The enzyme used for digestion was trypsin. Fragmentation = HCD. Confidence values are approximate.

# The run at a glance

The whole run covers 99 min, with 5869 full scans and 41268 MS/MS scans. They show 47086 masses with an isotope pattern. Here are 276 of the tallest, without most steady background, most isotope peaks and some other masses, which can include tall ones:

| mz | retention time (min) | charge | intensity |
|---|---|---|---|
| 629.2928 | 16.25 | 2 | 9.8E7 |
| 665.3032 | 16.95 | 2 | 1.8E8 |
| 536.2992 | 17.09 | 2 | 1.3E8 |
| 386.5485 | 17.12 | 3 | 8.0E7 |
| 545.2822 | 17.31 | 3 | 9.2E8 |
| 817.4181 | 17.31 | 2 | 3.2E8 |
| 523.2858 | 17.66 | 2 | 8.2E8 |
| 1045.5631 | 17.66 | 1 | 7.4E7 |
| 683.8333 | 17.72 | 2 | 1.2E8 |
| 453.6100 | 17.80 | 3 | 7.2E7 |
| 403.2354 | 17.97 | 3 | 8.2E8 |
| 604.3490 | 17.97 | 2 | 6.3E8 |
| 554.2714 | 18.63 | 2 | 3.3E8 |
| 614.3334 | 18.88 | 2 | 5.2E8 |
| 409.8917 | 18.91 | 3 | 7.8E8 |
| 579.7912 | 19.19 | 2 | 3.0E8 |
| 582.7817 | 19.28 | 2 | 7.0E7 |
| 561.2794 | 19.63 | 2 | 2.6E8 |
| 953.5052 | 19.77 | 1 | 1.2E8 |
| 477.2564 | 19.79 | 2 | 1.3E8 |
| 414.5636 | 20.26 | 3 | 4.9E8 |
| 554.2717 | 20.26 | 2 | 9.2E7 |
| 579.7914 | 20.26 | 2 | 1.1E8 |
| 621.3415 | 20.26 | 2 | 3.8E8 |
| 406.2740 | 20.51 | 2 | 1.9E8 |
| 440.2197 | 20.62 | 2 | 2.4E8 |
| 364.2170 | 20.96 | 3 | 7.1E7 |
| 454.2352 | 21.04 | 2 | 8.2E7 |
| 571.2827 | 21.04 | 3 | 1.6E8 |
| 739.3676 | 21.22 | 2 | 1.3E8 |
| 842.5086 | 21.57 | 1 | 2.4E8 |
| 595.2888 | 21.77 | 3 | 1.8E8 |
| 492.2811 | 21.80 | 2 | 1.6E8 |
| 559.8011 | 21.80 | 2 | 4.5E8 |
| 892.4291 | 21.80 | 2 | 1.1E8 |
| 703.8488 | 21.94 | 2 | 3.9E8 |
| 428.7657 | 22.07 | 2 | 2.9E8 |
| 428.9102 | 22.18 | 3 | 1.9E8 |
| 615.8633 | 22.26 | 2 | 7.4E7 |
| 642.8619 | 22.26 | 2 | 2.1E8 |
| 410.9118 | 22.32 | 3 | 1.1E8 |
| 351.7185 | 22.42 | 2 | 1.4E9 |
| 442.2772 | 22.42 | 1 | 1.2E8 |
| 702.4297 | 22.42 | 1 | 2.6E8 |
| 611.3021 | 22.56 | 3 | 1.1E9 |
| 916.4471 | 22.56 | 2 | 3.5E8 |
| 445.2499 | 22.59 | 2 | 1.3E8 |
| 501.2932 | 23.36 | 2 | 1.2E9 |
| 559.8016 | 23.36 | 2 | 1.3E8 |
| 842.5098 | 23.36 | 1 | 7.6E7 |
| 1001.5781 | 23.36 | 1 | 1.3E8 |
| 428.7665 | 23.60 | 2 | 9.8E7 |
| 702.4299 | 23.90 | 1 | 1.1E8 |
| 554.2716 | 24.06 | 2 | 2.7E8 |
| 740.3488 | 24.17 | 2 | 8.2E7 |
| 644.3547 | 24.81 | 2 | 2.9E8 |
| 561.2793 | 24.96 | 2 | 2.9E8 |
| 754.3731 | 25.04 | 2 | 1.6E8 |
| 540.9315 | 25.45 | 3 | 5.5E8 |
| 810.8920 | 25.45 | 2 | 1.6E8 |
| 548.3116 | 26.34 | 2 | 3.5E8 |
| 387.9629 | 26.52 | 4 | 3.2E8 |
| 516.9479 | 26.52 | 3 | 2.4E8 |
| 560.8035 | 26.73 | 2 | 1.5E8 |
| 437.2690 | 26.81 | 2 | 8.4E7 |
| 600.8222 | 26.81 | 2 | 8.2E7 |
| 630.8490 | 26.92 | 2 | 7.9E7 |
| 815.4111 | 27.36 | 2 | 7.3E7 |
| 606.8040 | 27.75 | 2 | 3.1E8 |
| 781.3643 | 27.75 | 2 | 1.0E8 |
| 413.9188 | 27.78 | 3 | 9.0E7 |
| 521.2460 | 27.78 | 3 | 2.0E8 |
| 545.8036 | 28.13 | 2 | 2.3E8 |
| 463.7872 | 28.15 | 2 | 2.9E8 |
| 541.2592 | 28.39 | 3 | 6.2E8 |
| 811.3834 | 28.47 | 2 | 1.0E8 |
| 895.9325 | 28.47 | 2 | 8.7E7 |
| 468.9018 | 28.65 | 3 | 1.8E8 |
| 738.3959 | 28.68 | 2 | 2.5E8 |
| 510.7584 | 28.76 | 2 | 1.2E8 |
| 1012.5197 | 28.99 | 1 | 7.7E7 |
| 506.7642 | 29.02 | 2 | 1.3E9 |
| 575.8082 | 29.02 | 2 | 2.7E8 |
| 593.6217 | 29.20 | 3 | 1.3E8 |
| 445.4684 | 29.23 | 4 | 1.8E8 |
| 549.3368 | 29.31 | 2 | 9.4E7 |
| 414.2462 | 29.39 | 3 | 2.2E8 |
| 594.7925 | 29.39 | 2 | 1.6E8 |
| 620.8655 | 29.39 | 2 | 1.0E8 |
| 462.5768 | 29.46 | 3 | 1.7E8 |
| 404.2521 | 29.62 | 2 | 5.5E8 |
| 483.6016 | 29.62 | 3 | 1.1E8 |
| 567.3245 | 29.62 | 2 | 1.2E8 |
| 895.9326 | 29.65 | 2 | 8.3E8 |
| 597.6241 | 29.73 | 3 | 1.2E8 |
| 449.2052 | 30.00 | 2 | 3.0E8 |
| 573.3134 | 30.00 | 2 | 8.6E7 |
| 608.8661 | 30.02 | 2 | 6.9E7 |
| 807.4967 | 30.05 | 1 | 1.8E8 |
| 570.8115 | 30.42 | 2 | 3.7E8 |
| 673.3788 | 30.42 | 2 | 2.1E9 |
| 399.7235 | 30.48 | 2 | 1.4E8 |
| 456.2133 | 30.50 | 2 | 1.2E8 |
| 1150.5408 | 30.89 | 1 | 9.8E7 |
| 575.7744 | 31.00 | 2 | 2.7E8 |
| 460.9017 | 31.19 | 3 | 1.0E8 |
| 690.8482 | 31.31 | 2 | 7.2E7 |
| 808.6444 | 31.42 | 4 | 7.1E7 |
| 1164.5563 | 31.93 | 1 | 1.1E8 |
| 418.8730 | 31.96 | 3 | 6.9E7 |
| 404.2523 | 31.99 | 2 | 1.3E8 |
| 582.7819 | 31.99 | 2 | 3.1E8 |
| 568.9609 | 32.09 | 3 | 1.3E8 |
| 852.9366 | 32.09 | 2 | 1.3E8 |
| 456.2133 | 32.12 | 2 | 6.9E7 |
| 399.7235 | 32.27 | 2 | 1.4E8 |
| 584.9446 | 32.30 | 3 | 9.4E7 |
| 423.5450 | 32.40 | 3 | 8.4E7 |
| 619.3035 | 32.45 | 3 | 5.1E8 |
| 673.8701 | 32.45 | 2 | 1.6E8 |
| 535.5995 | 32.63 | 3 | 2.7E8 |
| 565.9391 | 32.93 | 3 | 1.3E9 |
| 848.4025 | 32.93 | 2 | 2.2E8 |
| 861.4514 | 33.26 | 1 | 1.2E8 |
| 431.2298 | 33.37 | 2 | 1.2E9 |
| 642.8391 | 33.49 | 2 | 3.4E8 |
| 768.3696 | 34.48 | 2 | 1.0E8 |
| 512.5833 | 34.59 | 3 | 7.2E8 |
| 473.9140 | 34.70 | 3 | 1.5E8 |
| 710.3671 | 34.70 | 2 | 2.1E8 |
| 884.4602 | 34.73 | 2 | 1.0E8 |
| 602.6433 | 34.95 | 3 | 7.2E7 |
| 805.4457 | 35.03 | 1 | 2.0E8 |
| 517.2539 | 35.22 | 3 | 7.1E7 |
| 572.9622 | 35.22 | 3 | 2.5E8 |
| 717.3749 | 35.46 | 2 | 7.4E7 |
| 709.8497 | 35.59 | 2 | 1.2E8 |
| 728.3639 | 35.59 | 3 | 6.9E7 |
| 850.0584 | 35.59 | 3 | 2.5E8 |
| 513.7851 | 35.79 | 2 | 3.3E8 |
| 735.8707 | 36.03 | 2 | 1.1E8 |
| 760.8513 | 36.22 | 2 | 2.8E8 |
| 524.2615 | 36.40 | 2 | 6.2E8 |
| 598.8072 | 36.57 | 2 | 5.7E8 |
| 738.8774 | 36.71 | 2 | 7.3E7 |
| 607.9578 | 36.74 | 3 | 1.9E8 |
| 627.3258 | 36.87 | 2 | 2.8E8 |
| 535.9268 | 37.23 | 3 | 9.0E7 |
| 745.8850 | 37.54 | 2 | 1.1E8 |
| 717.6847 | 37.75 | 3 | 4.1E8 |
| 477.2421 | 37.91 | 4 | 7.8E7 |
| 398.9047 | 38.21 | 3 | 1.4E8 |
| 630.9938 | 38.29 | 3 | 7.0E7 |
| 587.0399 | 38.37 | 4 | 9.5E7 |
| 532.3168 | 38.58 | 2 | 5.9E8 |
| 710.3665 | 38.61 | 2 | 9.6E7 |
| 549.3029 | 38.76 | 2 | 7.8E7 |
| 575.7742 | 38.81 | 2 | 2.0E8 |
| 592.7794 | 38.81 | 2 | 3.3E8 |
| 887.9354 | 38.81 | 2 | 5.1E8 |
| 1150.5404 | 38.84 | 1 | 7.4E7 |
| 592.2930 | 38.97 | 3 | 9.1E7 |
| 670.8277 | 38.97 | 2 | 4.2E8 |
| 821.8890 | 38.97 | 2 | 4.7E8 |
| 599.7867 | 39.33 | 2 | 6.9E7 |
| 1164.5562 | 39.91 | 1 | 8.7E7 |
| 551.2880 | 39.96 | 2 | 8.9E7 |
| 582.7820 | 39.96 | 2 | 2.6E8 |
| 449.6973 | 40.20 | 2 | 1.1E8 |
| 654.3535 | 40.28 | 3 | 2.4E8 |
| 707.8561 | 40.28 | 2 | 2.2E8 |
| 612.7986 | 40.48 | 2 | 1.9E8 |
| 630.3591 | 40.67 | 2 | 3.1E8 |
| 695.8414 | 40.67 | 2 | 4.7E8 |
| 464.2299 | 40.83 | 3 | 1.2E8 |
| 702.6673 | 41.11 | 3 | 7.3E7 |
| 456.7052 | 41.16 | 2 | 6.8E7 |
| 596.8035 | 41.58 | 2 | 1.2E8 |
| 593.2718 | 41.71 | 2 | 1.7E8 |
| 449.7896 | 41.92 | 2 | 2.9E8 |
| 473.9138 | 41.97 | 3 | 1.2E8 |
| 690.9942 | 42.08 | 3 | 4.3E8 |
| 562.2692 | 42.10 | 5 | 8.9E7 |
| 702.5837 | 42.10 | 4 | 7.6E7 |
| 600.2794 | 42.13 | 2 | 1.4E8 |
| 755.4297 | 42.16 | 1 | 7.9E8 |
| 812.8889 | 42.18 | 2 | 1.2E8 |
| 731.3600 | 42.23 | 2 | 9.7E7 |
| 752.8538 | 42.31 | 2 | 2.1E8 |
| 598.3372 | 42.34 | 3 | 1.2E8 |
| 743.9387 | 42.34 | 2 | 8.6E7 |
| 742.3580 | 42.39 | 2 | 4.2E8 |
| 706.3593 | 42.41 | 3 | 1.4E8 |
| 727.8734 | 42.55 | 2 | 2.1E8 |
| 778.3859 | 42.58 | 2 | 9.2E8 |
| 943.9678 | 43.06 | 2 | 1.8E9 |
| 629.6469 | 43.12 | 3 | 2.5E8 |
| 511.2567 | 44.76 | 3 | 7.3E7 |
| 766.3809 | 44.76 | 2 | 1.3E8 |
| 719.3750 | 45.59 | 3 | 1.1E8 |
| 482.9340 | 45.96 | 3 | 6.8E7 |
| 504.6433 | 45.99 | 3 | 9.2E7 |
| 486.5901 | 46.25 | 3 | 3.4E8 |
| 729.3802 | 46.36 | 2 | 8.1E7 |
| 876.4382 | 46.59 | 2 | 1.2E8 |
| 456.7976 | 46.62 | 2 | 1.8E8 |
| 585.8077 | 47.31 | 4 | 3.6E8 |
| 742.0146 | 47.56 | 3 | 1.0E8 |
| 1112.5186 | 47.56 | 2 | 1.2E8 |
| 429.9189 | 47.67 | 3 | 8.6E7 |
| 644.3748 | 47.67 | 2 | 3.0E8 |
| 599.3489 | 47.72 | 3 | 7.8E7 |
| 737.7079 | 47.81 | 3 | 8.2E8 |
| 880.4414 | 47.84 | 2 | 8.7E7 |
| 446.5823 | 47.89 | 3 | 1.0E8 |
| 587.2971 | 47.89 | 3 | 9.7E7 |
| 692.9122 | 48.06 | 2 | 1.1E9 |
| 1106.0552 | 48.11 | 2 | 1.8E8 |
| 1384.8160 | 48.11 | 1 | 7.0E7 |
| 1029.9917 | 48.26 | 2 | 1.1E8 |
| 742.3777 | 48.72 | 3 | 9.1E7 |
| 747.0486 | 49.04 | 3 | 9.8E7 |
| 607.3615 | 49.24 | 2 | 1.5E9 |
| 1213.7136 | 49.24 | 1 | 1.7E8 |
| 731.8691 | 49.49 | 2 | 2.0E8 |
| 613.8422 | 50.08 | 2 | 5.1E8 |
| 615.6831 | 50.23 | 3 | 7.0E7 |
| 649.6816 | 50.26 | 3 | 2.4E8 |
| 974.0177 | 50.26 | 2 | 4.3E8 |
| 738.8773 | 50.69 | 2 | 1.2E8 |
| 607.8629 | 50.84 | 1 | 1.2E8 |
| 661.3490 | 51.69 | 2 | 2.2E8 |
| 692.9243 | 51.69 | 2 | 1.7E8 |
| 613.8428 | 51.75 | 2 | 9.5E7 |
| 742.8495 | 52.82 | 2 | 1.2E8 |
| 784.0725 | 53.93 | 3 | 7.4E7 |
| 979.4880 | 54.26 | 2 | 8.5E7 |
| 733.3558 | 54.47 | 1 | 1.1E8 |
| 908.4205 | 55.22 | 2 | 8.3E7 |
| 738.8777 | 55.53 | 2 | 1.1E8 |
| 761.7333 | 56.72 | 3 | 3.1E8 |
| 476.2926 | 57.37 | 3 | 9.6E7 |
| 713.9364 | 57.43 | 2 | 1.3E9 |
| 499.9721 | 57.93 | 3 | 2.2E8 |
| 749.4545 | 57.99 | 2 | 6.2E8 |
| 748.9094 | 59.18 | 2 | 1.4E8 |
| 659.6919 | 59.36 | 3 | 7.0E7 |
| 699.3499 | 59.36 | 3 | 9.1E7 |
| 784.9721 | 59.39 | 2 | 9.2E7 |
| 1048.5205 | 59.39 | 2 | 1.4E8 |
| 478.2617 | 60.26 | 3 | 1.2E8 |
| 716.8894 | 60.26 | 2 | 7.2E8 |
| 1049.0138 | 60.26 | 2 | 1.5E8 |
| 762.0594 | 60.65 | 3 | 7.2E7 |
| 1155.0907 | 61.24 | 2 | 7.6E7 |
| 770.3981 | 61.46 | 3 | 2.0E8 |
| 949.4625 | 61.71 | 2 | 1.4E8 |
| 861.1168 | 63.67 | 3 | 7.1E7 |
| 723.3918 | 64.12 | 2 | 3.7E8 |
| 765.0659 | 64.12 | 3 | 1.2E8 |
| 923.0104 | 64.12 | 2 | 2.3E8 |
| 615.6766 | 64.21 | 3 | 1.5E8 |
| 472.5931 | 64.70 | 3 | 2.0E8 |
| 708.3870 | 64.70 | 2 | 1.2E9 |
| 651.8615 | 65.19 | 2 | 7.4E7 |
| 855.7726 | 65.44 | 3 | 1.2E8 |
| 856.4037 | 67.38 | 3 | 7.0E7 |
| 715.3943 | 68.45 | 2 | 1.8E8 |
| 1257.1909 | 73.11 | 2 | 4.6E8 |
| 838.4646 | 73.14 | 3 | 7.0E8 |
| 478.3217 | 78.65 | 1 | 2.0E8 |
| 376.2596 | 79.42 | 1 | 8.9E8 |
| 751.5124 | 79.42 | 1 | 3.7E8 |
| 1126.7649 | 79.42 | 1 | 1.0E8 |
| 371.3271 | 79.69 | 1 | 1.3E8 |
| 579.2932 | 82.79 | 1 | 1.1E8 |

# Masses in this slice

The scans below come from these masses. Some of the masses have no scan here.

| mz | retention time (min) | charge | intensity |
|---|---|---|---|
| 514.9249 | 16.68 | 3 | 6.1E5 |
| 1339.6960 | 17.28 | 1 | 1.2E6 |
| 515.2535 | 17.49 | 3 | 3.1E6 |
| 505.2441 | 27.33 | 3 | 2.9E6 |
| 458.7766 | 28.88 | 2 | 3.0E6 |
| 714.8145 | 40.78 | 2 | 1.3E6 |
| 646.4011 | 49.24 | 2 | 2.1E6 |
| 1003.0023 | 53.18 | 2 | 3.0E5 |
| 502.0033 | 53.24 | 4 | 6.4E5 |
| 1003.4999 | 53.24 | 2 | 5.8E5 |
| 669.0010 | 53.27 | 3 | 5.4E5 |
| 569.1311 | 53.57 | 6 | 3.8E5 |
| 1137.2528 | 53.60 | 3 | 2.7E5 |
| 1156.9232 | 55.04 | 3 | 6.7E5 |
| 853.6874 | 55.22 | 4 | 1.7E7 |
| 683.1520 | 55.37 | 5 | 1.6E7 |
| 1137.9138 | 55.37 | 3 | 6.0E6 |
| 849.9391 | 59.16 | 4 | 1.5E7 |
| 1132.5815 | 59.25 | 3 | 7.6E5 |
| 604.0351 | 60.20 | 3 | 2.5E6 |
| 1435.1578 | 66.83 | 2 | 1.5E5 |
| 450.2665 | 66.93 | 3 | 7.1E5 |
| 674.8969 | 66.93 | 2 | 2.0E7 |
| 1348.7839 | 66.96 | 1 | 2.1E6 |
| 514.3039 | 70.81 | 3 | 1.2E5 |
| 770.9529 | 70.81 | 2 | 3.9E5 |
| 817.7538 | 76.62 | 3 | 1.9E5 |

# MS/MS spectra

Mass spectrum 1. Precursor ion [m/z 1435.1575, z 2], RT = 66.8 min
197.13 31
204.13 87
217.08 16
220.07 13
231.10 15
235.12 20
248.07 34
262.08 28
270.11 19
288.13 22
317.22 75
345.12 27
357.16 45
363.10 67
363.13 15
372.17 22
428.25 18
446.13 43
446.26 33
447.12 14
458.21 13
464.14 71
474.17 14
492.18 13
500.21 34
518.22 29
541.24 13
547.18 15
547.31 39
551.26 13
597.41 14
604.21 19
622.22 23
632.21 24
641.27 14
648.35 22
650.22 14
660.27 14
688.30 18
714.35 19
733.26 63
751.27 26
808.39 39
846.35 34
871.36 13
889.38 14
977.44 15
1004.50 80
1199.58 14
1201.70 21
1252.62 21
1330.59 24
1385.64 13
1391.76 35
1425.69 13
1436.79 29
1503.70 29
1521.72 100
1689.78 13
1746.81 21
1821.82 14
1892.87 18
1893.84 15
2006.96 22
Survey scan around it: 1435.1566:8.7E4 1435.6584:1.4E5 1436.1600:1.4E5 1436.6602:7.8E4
Call: C[+57.0215]SDTWTILFSHPGDFTPVC[+57.0215]TTELGK (99%)
Fragment ions: 204.13 y2, 317.22 y3, 446.26 y4, 547.31 y5, 648.35 y6, 808.39 y7, 1004.50 y9, 1252.62 y11, 1521.72 y14, 1892.87 y17, 248.07 b2, 363.10 b3, 464.14 b4, 650.22 b5, 751.27 b6, 977.44 b8, 428.25 y4-H2O, 1503.70 y14-H2O, 446.13 b4-H2O, 632.21 b5-H2O, 733.26 b6-H2O, 846.35 b7-H2O, 1330.59 b11-H2O, 220.07 a2, 197.13 PV internal, 217.08 DT internal, 231.10 TE internal, 235.12 HP internal, 262.08 C[+57.0215]T internal, 270.11 PGD internal, 288.13 TW internal, 345.12 C[+57.0215]TT-H2O internal, 357.16 PVC[+57.0215] internal, 363.13 C[+57.0215]TT internal, 372.17 FSH internal, 492.18 C[+57.0215]TTE internal, 518.22 PGDFT internal

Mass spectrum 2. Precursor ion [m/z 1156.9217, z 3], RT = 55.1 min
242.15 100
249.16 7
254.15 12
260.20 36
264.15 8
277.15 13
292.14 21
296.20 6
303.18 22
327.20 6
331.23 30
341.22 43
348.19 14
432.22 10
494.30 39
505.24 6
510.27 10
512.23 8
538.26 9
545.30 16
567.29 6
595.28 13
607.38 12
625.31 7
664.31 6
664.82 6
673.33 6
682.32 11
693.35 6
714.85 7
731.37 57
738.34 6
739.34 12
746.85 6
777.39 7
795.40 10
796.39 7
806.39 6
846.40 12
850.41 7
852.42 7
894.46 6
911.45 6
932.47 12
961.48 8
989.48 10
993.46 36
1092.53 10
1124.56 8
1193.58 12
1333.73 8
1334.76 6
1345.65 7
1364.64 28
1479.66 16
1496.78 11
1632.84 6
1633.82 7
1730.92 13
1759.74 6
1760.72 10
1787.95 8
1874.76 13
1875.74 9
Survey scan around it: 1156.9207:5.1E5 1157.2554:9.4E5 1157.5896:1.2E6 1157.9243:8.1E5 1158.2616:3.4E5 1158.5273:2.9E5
Call: LSAEHGSLHK[+100.0160]NAM[+15.9949]FVPHYNLNANSIIYALK (35%); or other (65%)
Fragment ions: 260.20 y2, 331.23 y3, 494.30 y4, 607.38 y5, 1333.73 y12, 1496.78 y13, 1730.92 y15, 538.26 b5, 595.28 b6, 682.32 b7, 795.40 b8, 932.47 b9, 1345.65 b12, 673.33 b12^2, 746.85 b13^2, 545.30 y10-NH3^2, 254.15 b3-H2O, 664.31 b7-H2O, 777.39 b8-H2O, 664.82 b12-NH3^2, 738.34 b13-NH3^2, 510.27 a5, 348.19 IYA internal, 505.24 YNLN internal, 512.23 PHYN internal, 625.31 PHYNL internal

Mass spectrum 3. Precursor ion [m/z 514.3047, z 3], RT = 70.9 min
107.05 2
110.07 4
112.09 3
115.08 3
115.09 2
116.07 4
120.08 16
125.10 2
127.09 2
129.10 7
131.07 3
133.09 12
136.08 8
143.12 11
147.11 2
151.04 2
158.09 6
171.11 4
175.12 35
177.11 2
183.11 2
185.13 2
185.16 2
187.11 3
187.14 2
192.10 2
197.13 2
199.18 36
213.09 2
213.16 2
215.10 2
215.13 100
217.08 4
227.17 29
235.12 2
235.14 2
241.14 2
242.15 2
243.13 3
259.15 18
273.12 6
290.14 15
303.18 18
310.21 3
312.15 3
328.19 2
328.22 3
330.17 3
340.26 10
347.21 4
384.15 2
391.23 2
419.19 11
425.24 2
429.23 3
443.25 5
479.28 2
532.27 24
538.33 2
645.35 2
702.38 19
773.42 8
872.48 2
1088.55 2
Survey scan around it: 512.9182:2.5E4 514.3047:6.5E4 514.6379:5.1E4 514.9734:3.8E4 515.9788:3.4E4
Call: LILLTDVAGILEDR (99%)
Fragment ions: 175.12 y1, 290.14 y2, 419.19 y3, 532.27 y4, 645.35 y5, 702.38 y6, 773.42 y7, 872.48 y8, 1088.55 y10, 227.17 b2, 340.26 b3, 158.09 y1-NH3, 273.12 y2-NH3, 199.18 a2, 143.12 VA-CO internal, 171.11 VA internal, 217.08 TD internal, 242.15 AGI internal, 243.13 LE internal, 310.21 LLT-H2O internal, 312.15 LTD-H2O internal, 328.22 LLT internal, 330.17 LTD internal, 429.23 LTDV internal, 443.25 LLTD internal, 112.09 imm. R-NH3

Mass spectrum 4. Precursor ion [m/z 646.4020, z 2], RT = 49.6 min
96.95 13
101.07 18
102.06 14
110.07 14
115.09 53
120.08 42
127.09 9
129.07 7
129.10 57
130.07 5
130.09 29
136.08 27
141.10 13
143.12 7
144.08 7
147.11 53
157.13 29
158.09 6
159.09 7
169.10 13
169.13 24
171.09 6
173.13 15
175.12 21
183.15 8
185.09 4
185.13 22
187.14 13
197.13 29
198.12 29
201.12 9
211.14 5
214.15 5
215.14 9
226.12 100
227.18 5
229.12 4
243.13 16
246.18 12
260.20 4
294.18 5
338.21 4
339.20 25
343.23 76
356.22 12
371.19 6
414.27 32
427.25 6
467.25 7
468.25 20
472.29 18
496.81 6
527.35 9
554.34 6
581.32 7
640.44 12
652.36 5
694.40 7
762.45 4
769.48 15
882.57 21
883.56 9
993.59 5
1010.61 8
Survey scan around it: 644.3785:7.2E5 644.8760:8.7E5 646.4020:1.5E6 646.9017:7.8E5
Call: LAPQLEILAPVK (99%)
Fragment ions: 147.11 y1, 246.18 y2, 343.23 y3, 414.27 y4, 527.35 y5, 640.44 y6, 769.48 y7, 882.57 y8, 1010.61 y9, 554.34 y10^2, 185.13 b2, 652.36 b6, 129.10 y1-H2O, 130.09 y1-NH3, 993.59 y9-NH3, 496.81 y9-H2O^2, 157.13 a2, 338.21 LEI-H2O internal, 339.20 PQL internal, 356.22 LEI internal, 427.25 EILA internal, 468.25 PQLE internal, 581.32 PQLEI internal, 101.07 imm. Q, 102.06 imm. E

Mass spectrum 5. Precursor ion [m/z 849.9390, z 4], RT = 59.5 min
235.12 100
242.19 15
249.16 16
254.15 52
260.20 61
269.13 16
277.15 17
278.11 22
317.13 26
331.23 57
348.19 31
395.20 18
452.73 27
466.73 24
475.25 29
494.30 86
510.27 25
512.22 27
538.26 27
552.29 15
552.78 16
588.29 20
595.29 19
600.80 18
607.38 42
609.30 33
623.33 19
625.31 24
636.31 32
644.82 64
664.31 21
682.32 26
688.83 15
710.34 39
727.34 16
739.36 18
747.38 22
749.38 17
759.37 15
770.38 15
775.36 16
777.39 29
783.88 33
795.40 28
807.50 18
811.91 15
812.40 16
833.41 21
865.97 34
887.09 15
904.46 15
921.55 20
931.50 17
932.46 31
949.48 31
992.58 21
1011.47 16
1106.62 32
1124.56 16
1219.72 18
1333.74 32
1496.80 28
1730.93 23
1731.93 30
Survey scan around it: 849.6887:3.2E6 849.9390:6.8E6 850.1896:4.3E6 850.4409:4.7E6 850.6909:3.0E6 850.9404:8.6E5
Call: unknown

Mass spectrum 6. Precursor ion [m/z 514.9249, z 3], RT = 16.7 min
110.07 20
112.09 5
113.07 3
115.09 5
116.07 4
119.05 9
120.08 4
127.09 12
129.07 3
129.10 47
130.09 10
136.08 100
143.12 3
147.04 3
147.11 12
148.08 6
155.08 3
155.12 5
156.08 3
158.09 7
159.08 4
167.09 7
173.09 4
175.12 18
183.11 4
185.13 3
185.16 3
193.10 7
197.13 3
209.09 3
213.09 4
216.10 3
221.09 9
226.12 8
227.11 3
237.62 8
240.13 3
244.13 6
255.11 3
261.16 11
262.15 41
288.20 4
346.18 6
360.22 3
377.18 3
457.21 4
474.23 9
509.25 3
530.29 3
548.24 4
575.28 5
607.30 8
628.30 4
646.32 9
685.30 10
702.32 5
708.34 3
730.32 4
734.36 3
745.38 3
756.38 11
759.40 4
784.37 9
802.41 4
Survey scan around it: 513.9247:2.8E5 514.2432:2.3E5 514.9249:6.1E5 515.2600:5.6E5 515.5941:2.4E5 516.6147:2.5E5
Call: NNRNEGVLATPDSR (99%)
Fragment ions: 175.12 y1, 262.15 y2, 377.18 y3, 474.23 y4, 237.62 y4^2, 575.28 y5, 646.32 y6, 759.40 y7, 685.30 b6, 784.37 b7, 158.09 y1-NH3, 457.21 y4-NH3, 756.38 a7, 509.25 precursor-NH3^3, 112.09 imm. R-NH3

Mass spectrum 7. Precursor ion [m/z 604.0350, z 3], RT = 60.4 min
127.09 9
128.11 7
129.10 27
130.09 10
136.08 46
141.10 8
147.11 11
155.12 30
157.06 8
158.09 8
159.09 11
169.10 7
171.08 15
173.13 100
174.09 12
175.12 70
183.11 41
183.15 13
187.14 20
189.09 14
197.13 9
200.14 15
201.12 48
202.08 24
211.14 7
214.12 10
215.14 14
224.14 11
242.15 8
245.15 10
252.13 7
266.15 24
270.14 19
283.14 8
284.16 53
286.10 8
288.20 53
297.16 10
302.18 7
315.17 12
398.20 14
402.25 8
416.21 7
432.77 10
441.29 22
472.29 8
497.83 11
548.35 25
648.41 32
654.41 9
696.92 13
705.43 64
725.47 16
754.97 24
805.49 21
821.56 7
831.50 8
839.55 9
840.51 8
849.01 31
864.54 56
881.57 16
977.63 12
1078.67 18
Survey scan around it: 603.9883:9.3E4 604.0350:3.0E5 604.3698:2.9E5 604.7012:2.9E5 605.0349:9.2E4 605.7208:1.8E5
Call: ISTVNSLTLPILRNLR (99%)
Fragment ions: 175.12 y1, 288.20 y2, 402.25 y3, 881.57 y7, 441.29 y7^2, 497.83 y8^2, 548.35 y9^2, 648.41 y11^2, 705.43 y12^2, 754.97 y13^2, 805.49 y14^2, 849.01 y15^2, 201.12 b2, 158.09 y1-NH3, 654.41 y5-NH3, 864.54 y7-NH3, 432.77 y7-NH3^2, 977.63 y8-NH3, 1078.67 y9-NH3, 696.92 y12-NH3^2, 183.11 b2-H2O, 284.16 b3-H2O, 173.13 a2, 171.08 ST-H2O internal, 174.09 NS-CO internal, 183.15 LP-CO internal, 187.14 LT-CO internal, 189.09 ST internal, 197.13 LT-H2O internal, 202.08 NS internal, 211.14 LP internal, 214.12 VN internal, 215.14 LT internal, 297.16 TVN-H2O internal, 315.17 TVN internal, 416.21 NSLT internal

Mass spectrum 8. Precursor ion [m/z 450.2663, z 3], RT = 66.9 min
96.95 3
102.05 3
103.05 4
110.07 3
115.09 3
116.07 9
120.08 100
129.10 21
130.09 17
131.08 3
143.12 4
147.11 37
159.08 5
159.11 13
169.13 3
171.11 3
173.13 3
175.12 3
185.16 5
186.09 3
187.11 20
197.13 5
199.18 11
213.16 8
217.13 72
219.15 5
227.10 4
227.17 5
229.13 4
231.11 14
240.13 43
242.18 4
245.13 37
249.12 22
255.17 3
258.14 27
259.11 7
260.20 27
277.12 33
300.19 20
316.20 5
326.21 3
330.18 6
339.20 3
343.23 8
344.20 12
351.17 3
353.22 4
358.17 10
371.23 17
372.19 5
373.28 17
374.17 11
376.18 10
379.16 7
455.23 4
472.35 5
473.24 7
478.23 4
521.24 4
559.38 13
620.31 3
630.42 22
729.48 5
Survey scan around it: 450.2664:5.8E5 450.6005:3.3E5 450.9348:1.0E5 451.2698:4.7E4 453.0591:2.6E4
Call: EFVPFVASVLIK (99%)
Fragment ions: 147.11 y1, 260.20 y2, 373.28 y3, 472.35 y4, 559.38 y5, 630.42 y6, 729.48 y7, 277.12 b2, 376.18 b3, 473.24 b4, 620.31 b5, 129.10 y1-H2O, 130.09 y1-NH3, 242.18 y2-H2O, 259.11 b2-H2O, 358.17 b3-H2O, 455.23 b4-H2O, 102.05 a1, 249.12 a2, 131.08 AS-CO internal, 143.12 VA-CO internal, 159.08 AS internal, 159.11 SV-CO internal, 169.13 VP-CO internal, 171.11 VA internal, 185.16 VL-CO internal, 187.11 SV internal, 197.13 VP internal, 199.18 LI-CO internal, 213.16 VL internal, 217.13 PF-CO internal, 227.17 LI internal, 240.13 VAS-H2O internal, 245.13 PF internal, 258.14 VAS internal, 300.19 SVL internal, 344.20 FVP internal, 371.23 ASVL internal, 120.08 imm. F

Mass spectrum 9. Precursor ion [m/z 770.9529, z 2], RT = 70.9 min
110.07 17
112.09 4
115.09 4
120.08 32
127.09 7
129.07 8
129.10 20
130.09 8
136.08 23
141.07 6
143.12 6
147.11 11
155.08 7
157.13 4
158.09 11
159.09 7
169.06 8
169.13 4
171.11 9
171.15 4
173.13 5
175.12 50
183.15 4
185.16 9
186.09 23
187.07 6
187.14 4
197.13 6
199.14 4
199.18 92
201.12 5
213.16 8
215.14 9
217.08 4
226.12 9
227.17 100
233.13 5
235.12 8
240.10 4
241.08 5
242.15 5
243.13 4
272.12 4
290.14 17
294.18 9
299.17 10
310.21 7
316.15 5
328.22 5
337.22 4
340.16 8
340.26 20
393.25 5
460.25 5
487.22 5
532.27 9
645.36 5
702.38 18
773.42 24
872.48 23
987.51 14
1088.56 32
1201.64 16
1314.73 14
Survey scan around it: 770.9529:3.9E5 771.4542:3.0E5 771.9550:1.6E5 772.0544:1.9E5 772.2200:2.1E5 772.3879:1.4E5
The same neutral mass as scan 3, in a different charge state and at about the same time. The peaks in common include scan 3's y1, y2, y4, y5, y6, y7, y8 and y10.
Call: LILLTDVAGILEDR (99%)
Fragment ions: 175.12 y1, 290.14 y2, 532.27 y4, 645.36 y5, 702.38 y6, 773.42 y7, 872.48 y8, 987.51 y9, 1088.56 y10, 1201.64 y11, 1314.73 y12, 227.17 b2, 340.26 b3, 158.09 y1-NH3, 199.18 a2, 129.07 AG internal, 143.12 VA-CO internal, 171.11 VA internal, 187.14 LT-CO internal, 197.13 LT-H2O internal, 215.14 LT internal, 217.08 TD internal, 242.15 AGI internal, 310.21 LLT-H2O internal, 328.22 LLT internal, 112.09 imm. R-NH3

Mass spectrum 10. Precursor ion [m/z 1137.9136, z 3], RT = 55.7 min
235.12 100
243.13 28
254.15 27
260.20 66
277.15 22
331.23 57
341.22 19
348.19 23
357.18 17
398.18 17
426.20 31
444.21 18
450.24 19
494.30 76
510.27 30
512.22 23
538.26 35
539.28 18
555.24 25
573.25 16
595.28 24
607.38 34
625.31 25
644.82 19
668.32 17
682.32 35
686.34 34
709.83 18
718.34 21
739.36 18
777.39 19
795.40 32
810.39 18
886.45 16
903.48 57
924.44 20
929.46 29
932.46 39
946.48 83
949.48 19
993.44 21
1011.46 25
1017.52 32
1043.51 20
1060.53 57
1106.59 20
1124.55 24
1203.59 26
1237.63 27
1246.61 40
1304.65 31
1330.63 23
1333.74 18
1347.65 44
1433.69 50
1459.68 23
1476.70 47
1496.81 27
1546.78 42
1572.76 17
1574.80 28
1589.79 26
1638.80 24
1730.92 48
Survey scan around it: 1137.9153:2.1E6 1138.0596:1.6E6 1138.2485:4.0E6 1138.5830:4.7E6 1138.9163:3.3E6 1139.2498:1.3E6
Call: LSAEHGSLHK[+43.0058]NAM[+15.9949]FVPHYNLNANSIIYALK (35%); or other (65%)
Fragment ions: 260.20 y2, 331.23 y3, 494.30 y4, 607.38 y5, 1333.74 y12, 1496.81 y13, 1730.92 y15, 538.26 b5, 595.28 b6, 682.32 b7, 795.40 b8, 932.46 b9, 644.82 b12^2, 718.34 b13^2, 254.15 b3-H2O, 777.39 b8-H2O, 709.83 b13-NH3^2, 348.19 IYA internal, 398.18 PHY internal

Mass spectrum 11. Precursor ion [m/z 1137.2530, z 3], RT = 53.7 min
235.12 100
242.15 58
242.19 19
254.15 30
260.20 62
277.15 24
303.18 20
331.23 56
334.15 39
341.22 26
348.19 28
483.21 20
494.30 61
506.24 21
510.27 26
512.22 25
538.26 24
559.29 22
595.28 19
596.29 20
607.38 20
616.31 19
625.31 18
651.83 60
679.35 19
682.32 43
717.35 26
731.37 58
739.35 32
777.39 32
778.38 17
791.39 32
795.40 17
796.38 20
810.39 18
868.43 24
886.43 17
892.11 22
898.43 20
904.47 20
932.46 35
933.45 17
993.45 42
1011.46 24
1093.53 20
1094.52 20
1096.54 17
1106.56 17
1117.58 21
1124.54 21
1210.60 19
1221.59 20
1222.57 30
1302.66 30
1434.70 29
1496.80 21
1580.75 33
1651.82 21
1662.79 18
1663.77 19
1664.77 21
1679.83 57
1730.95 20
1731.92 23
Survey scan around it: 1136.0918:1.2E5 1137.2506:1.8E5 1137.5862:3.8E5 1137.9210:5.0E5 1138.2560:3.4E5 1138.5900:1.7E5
Call: LSAEHGSLHK[+57.0215]NAMFVPHYNLNANSIIYALK (80%); or LSAEHGSLH[+57.0215]KNAMFVPHYNLNANSIIYALK (10%)
Localization is not certain.
Fragment ions, taking the likeliest candidate: 260.20 y2, 331.23 y3, 494.30 y4, 607.38 y5, 1496.80 y13, 1730.95 y15, 538.26 b5, 595.28 b6, 682.32 b7, 795.40 b8, 932.46 b9, 1117.58 b10, 559.29 b10^2, 616.31 b11^2, 1302.66 b12, 651.83 b12^2, 717.35 b13^2, 1580.75 b14, 1679.83 b15, 242.19 y2-H2O, 254.15 b3-H2O, 777.39 b8-H2O, 1662.79 b15-NH3, 510.27 a5, 348.19 IYA internal, 512.22 PHYN internal, 625.31 PHYNL internal, 739.35 PHYNLN internal

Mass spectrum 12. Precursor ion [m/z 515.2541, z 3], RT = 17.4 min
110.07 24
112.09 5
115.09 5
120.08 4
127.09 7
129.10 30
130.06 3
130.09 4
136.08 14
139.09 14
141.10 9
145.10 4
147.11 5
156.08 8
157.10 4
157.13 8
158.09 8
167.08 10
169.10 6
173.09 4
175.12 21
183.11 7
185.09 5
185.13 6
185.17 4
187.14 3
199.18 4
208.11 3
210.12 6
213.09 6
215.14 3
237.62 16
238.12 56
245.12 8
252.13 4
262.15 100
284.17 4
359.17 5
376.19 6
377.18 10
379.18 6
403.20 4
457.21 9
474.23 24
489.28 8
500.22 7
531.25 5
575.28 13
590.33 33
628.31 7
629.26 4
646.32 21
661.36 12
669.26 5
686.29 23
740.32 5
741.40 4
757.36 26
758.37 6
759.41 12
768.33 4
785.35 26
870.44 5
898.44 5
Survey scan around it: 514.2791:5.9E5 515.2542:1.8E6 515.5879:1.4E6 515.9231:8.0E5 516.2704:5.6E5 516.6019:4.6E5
Compared with scan 6, the neutral mass is about 0.99 Da heavier. Shared peaks include scan 6's y1, y2, y3, y4, y4^2, y5, y6 and y7. Moved by the same mass: that scan's b6 to 686.29, b7 to 785.35.
Call: NNRN[+0.9840]EGVLATPDSR (50%); or NN[+0.9840]RNEGVLATPDSR (25%); or N[+0.9840]NRNEGVLATPDSR (20%)
Localization is not certain.
Fragment ions, taking the likeliest candidate: 175.12 y1, 262.15 y2, 377.18 y3, 474.23 y4, 237.62 y4^2, 575.28 y5, 646.32 y6, 759.41 y7, 500.22 b4, 629.26 b5, 686.29 b6, 785.35 b7, 898.44 b8, 158.09 y1-NH3, 245.12 y2-NH3, 359.17 y3-H2O, 457.21 y4-NH3, 628.31 y6-H2O, 741.40 y7-H2O, 669.26 b6-NH3, 768.33 b7-NH3, 757.36 a7, 870.44 a8, 129.10 GV-CO internal, 145.10 AT-CO internal, 157.10 GV internal, 157.13 LA-CO internal, 173.09 AT internal, 185.09 PD-CO internal, 185.13 LA internal, 213.09 PD internal, 112.09 imm. R-NH3

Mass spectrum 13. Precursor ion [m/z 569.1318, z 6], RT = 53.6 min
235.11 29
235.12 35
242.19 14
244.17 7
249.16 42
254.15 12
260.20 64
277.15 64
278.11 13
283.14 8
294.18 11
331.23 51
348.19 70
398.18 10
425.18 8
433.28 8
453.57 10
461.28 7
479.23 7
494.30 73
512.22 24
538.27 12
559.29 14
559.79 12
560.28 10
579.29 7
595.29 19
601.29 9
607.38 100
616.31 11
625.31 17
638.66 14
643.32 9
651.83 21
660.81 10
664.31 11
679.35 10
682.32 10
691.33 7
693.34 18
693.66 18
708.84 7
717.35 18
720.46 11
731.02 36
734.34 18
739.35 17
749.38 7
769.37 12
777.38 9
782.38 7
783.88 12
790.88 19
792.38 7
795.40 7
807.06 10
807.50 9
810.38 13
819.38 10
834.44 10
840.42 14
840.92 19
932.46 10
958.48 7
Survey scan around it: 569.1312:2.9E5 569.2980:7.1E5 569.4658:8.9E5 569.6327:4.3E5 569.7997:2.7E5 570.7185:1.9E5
Call: LSAEHGSLHK[+57.0215]NAMFVPHYNLNANSIIYALK (75%); or LSAEHGSLH[+57.0215]KNAMFVPHYNLNANSIIYALK (15%)
Localization is not certain.
Fragment ions, taking the likeliest candidate: 260.20 y2, 331.23 y3, 494.30 y4, 607.38 y5, 720.46 y6, 807.50 y7, 461.28 y8^2, 538.27 b5, 595.29 b6, 682.32 b7, 795.40 b8, 932.46 b9, 559.29 b10^2, 616.31 b11^2, 651.83 b12^2, 717.35 b13^2, 790.88 b14^2, 840.42 b15^2, 638.66 b17^3, 731.02 b19^3, 242.19 y2-H2O, 254.15 b3-H2O, 777.38 b8-H2O, 643.32 b12-NH3^2, 708.84 b13-NH3^2, 782.38 b14-NH3^2, 244.17 a3, 235.11 YA internal, 235.12 PH internal, 249.16 IY-CO internal, 277.15 IY internal, 278.11 YN internal, 348.19 IYA internal, 398.18 PHY internal, 425.18 SAEH internal, 512.22 PHYN internal, 625.31 PHYNL internal, 739.35 PHYNLN internal, 840.92 b15^2 isotope

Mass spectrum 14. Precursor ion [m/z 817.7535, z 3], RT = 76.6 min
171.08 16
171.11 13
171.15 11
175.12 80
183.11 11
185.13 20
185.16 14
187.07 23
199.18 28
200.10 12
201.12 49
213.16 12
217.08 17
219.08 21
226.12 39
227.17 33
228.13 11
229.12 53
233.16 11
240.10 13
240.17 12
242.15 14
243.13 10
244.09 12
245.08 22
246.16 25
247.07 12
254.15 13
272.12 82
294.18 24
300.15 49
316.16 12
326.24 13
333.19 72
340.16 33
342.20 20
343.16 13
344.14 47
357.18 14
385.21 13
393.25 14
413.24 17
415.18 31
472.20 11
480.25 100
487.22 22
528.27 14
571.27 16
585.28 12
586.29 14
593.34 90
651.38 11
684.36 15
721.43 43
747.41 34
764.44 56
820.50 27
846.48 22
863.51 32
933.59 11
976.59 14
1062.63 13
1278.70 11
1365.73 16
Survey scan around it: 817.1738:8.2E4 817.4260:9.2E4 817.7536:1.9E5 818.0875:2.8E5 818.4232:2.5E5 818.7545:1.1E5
Call: unknown

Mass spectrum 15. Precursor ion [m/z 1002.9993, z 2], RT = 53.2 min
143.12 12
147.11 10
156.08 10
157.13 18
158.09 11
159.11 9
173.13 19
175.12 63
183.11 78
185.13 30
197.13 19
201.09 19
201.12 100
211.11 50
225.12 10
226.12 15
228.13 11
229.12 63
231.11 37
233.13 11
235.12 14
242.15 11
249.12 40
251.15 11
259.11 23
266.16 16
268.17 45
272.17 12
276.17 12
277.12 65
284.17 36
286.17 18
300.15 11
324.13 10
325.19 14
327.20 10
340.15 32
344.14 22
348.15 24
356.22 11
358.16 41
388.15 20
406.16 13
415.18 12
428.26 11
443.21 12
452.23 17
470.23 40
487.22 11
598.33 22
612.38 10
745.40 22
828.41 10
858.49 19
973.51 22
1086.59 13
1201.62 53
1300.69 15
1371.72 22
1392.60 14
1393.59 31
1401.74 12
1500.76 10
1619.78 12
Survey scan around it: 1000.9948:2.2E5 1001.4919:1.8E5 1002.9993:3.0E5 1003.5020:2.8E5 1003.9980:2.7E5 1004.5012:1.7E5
Call: EVEFEAVDIDIFKGEHK (99%)
Fragment ions: 147.11 y1, 284.17 y2, 470.23 y4, 598.33 y5, 745.40 y6, 858.49 y7, 973.51 y8, 1086.59 y9, 1201.62 y10, 1300.69 y11, 1371.72 y12, 1500.76 y13, 229.12 b2, 358.16 b3, 266.16 y2-H2O, 452.23 y4-H2O, 211.11 b2-H2O, 340.15 b3-H2O, 487.22 b4-H2O, 201.12 a2, 201.09 EA internal, 249.12 EF-CO internal, 259.11 EF-H2O internal, 276.17 FK internal, 277.12 EF internal, 300.15 EAV internal, 324.13 GEH internal, 344.14 DID internal, 348.15 FEA internal, 388.15 EFE-H2O internal, 406.16 EFE internal, 443.21 VDID internal

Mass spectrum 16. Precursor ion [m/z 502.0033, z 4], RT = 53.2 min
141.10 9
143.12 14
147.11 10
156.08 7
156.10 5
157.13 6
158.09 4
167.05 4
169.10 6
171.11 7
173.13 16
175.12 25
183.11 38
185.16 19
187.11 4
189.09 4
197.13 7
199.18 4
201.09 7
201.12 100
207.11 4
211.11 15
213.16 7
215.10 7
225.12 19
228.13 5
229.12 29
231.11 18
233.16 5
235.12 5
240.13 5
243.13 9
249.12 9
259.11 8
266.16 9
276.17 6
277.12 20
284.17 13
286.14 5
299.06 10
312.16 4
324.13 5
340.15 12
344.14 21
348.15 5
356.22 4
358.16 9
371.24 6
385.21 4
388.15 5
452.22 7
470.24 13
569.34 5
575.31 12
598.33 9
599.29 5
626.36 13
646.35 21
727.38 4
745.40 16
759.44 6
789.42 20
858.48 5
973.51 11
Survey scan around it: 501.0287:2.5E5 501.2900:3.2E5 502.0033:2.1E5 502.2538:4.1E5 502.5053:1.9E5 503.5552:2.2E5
Same neutral mass as scan 15, at another charge and at about the same time. The peaks in common include scan 15's b3, y1, y2, y4, y5, y6, y7 and y8.
Call: EVEFEAVDIDIFKGEHK (99%)
Fragment ions: 147.11 y1, 284.17 y2, 207.11 y3^2, 470.24 y4, 598.33 y5, 745.40 y6, 858.48 y7, 973.51 y8, 229.12 b2, 358.16 b3, 266.16 y2-H2O, 452.22 y4-H2O, 727.38 y6-H2O, 211.11 b2-H2O, 340.15 b3-H2O, 201.12 a2, 286.14 AVD internal, 324.13 GEH internal, 344.14 DID internal, 348.15 FEA internal
Another precursor seems to contribute: VLYGPTPVR (2+), giving 175.12 y1, 213.16 b2, 371.24 y3, 569.34 y5, 626.36 y6, 789.42 y7

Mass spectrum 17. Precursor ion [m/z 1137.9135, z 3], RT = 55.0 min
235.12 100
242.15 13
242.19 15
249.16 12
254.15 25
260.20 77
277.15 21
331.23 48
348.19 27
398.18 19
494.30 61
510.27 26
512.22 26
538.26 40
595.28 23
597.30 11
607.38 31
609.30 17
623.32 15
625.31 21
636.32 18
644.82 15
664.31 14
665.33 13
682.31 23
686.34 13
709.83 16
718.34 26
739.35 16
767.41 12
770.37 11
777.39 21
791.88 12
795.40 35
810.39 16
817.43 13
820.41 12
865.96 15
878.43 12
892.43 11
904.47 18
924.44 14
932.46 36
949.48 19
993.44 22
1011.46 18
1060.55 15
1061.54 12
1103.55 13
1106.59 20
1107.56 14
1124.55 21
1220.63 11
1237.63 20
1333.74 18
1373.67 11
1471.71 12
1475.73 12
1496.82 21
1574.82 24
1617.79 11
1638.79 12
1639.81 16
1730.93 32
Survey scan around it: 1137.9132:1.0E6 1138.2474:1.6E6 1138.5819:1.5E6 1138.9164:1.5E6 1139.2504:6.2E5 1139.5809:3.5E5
Call: LSAEHGSLHK[+43.0058]NAM[+15.9949]FVPHYNLNANSIIYALK (85%); or other (15%)
Fragment ions: 260.20 y2, 331.23 y3, 494.30 y4, 607.38 y5, 1333.74 y12, 1496.82 y13, 817.43 y14^2, 1730.93 y15, 865.96 y15^2, 538.26 b5, 595.28 b6, 682.31 b7, 795.40 b8, 932.46 b9, 1103.55 b10, 609.30 b11^2, 644.82 b12^2, 718.34 b13^2, 791.88 b14^2, 242.19 y2-H2O, 254.15 b3-H2O, 664.31 b7-H2O, 777.39 b8-H2O, 636.32 b12-NH3^2, 709.83 b13-NH3^2, 510.27 a5, 767.41 a8, 904.47 a9, 235.12 PH internal, 249.16 IY-CO internal, 277.15 IY internal, 348.19 IYA internal, 398.18 PHY internal, 512.22 PHYN internal, 625.31 PHYNL internal, 739.35 PHYNLN internal

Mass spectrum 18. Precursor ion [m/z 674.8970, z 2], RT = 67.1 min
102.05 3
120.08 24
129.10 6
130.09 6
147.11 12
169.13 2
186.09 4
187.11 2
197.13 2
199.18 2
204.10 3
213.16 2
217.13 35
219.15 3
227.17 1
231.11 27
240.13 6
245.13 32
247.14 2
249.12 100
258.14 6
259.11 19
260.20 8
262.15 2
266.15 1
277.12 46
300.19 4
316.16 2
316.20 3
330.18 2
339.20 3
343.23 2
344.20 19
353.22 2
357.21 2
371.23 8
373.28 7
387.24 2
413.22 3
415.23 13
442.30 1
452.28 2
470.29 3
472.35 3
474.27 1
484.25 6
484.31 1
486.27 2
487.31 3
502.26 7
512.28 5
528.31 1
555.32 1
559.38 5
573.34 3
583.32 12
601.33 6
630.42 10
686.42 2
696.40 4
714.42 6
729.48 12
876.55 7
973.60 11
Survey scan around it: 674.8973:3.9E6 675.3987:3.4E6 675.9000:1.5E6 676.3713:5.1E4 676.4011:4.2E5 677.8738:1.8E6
Same neutral mass as scan 8, at another charge and at about the same time. The peaks in common include scan 8's b2, y1, y2, y3, y4, y5, y6 and y7.
Call: EFVPFVASVLIK (99%)
Fragment ions: 147.11 y1, 260.20 y2, 373.28 y3, 472.35 y4, 559.38 y5, 630.42 y6, 729.48 y7, 876.55 y8, 973.60 y9, 487.31 y9^2, 277.12 b2, 129.10 y1-H2O, 130.09 y1-NH3, 259.11 b2-H2O, 102.05 a1, 249.12 a2, 169.13 VP-CO internal, 187.11 SV internal, 197.13 VP internal, 199.18 LI-CO internal, 213.16 VL internal, 217.13 PF-CO internal, 219.15 FV-CO internal, 227.17 LI internal, 240.13 VAS-H2O internal, 245.13 PF internal, 247.14 FV internal, 258.14 VAS internal, 300.19 SVL internal, 344.20 FVP internal, 357.21 VASV internal, 371.23 ASVL internal, 415.23 PFVA internal, 502.26 PFVAS internal, 601.33 PFVASV internal, 120.08 imm. F

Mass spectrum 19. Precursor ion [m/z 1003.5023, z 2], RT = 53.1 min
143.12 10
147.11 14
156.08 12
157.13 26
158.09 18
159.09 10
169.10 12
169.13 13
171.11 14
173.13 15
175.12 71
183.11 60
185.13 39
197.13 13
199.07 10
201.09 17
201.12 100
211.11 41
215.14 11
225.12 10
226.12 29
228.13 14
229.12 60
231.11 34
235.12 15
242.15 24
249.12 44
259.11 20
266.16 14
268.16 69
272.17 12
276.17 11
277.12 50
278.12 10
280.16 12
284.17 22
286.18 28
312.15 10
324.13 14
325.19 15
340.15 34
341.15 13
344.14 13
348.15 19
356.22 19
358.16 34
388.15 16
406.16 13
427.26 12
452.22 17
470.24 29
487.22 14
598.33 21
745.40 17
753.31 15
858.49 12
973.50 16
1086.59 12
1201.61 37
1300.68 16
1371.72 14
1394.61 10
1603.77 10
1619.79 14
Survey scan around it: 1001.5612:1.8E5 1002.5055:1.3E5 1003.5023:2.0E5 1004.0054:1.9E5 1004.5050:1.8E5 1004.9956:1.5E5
Call: EVEFEAVDIDIFKGEHK at M+1 (99%)
Fragment ions: 147.11 y1, 284.17 y2, 470.24 y4, 598.33 y5, 745.40 y6, 858.49 y7, 973.50 y8, 1086.59 y9, 1201.61 y10, 1300.68 y11, 1371.72 y12, 229.12 b2, 358.16 b3, 266.16 y2-H2O, 452.22 y4-H2O, 211.11 b2-H2O, 340.15 b3-H2O, 487.22 b4-H2O, 201.12 a2, 324.13 GEH internal, 344.14 DID internal, 348.15 FEA internal, 388.15 EFE-H2O internal, 406.16 EFE internal

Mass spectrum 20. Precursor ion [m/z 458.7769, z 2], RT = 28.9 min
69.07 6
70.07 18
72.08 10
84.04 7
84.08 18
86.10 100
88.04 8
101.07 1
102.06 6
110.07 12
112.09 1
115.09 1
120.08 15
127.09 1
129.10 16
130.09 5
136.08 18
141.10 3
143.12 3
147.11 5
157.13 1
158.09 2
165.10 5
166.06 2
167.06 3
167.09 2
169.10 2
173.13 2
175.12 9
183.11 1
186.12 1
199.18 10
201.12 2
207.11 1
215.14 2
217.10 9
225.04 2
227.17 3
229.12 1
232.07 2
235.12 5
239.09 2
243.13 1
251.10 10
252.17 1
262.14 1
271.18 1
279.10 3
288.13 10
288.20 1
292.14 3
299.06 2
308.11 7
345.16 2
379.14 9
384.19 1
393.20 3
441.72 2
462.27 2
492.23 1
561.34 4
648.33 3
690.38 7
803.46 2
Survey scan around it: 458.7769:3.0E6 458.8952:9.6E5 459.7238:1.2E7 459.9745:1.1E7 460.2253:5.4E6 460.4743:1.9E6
Call: ILEVSSLR (95%)
Fragment ions: 175.12 y1, 288.20 y2, 462.27 y4, 561.34 y5, 690.38 y6, 803.46 y7, 227.17 b2, 158.09 y1-NH3, 271.18 y2-NH3, 199.18 a2, 72.08 imm. V, 84.04 imm. E-H2O, 86.10 imm. L/I, 102.06 imm. E, 112.09 imm. R-NH3

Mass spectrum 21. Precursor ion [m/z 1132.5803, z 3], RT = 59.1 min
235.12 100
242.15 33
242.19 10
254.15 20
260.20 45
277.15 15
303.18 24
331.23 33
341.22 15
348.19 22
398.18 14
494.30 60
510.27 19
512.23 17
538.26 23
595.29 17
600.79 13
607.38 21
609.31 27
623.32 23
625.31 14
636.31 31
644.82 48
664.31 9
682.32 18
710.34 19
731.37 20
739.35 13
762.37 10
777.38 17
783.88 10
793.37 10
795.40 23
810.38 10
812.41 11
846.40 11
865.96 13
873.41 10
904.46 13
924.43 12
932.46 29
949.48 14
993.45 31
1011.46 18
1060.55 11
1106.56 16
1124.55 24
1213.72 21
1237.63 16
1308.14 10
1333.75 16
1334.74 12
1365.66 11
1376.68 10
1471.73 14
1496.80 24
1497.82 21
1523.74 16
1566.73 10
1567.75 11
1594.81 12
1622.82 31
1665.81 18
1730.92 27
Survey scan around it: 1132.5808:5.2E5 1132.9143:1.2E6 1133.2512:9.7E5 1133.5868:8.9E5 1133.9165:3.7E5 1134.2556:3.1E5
Relative to scan 17, the neutral mass is about 16.00 Da lighter. Shared peaks include scan 17's y2, y3, y4, y5, y12, y13, y15 and y15^2. Moved by the same mass, divided by the ion's charge: that scan's b13^2 to 710.34, b14^2 to 783.88.
Call: LSAEHGSLHK[+43.0058]NAMFVPHYNLNANSIIYALK (65%); or other (35%)
Fragment ions: 260.20 y2, 331.23 y3, 494.30 y4, 607.38 y5, 1333.75 y12, 1496.80 y13, 1730.92 y15, 865.96 y15^2, 538.26 b5, 595.29 b6, 682.32 b7, 795.40 b8, 932.46 b9, 609.31 b11^2, 644.82 b12^2, 710.34 b13^2, 783.88 b14^2, 1665.81 b15, 242.19 y2-H2O, 254.15 b3-H2O, 600.79 b11-NH3^2, 636.31 b12-NH3^2, 510.27 a5, 904.46 a9, 235.12 PH internal, 277.15 IY internal, 348.19 IYA internal, 398.18 PHY internal, 512.23 PHYN internal, 625.31 PHYNL internal, 739.35 PHYNLN internal

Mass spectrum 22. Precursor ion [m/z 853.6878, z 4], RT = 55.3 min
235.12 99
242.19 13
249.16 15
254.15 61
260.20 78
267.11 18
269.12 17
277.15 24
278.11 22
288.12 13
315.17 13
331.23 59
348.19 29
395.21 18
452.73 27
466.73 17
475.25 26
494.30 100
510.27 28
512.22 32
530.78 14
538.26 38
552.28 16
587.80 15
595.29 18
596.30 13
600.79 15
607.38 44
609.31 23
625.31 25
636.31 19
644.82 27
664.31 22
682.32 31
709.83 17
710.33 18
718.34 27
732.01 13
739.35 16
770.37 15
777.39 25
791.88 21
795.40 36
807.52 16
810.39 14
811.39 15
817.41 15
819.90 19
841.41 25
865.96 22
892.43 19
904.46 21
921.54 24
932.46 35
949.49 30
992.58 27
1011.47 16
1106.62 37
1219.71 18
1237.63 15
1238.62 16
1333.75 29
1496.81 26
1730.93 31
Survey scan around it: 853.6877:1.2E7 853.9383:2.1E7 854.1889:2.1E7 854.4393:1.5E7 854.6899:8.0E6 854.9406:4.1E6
The same neutral mass as scan 17, in a different charge state and at about the same time. The peaks in common include scan 17's y2, y3, y4, y5, y12, y13, y15 and y15^2.
Call: LSAEHGSLHK[+43.0058]NAM[+15.9949]FVPHYNLNANSIIYALK (90%)
Fragment ions: 260.20 y2, 331.23 y3, 494.30 y4, 607.38 y5, 921.54 y8, 992.58 y9, 1106.62 y10, 1219.71 y11, 1333.75 y12, 1496.81 y13, 1730.93 y15, 865.96 y15^2, 538.26 b5, 595.29 b6, 682.32 b7, 795.40 b8, 932.46 b9, 466.73 b9^2, 552.28 b10^2, 609.31 b11^2, 644.82 b12^2, 718.34 b13^2, 791.88 b14^2, 841.41 b15^2, 242.19 y2-H2O, 254.15 b3-H2O, 664.31 b7-H2O, 777.39 b8-H2O, 600.79 b11-NH3^2, 636.31 b12-NH3^2, 709.83 b13-NH3^2, 904.46 a9, 235.12 PH internal, 249.16 IY-CO internal, 267.11 EH internal, 277.15 IY internal, 278.11 YN internal, 288.12 SAE internal, 315.17 NSI internal, 348.19 IYA internal, 395.21 HGSL internal, 512.22 PHYN internal, 625.31 PHYNL internal, 739.35 PHYNLN internal, 710.33 b13-NH3^2 isotope

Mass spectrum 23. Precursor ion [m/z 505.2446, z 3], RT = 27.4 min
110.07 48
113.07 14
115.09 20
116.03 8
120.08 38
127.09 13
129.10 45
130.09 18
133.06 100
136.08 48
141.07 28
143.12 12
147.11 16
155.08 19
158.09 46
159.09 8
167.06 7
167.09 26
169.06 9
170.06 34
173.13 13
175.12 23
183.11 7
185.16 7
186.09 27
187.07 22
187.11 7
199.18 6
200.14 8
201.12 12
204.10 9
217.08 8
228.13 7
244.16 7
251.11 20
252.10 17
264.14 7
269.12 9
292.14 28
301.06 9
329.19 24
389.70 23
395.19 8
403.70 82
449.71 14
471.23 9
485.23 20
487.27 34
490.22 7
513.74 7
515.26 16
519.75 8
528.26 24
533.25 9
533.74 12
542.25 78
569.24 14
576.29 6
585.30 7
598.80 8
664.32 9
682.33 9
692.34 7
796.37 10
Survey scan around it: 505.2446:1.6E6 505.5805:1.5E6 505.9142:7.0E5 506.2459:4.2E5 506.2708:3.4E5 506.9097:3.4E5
Call: unassigned

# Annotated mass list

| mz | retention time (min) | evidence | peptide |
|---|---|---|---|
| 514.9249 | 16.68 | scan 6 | NNRNEGVLATPDSR |
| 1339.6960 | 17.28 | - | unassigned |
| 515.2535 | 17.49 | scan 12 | NNRN[+0.9840]EGVLATPDSR (site uncertain) |
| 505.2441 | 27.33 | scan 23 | unassigned |
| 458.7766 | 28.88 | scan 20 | ILEVSSLR |
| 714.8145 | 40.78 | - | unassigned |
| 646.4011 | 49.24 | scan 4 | LAPQLEILAPVK |
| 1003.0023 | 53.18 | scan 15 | EVEFEAVDIDIFKGEHK |
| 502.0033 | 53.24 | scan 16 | EVEFEAVDIDIFKGEHK |
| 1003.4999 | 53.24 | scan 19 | EVEFEAVDIDIFKGEHK at M+1 |
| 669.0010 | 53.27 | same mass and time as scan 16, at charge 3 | EVEFEAVDIDIFKGEHK |
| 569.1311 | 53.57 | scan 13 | LSAEHGSLHK[+57.0215]NAMFVPHYNLNANSIIYALK (site uncertain) |
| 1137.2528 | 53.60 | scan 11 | LSAEHGSLHK[+57.0215]NAMFVPHYNLNANSIIYALK (site uncertain) |
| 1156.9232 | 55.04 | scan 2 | LSAEHGSLHK[+100.0160]NAM[+15.9949]FVPHYNLNANSIIYALK (only a guess) |
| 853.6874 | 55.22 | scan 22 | LSAEHGSLHK[+43.0058]NAM[+15.9949]FVPHYNLNANSIIYALK |
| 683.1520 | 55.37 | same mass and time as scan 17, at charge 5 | LSAEHGSLHK[+43.0058]NAM[+15.9949]FVPHYNLNANSIIYALK |
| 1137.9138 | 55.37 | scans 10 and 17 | LSAEHGSLHK[+43.0058]NAM[+15.9949]FVPHYNLNANSIIYALK |
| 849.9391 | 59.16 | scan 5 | unassigned |
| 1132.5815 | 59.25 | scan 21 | LSAEHGSLHK[+43.0058]NAMFVPHYNLNANSIIYALK (uncertain) |
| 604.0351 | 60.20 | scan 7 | ISTVNSLTLPILRNLR |
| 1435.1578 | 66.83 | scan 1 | C[+57.0215]SDTWTILFSHPGDFTPVC[+57.0215]TTELGK |
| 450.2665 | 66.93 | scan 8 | EFVPFVASVLIK |
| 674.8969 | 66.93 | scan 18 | EFVPFVASVLIK |
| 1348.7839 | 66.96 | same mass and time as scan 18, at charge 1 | EFVPFVASVLIK |
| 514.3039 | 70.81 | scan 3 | LILLTDVAGILEDR |
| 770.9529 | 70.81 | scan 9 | LILLTDVAGILEDR |
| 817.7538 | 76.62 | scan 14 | unassigned |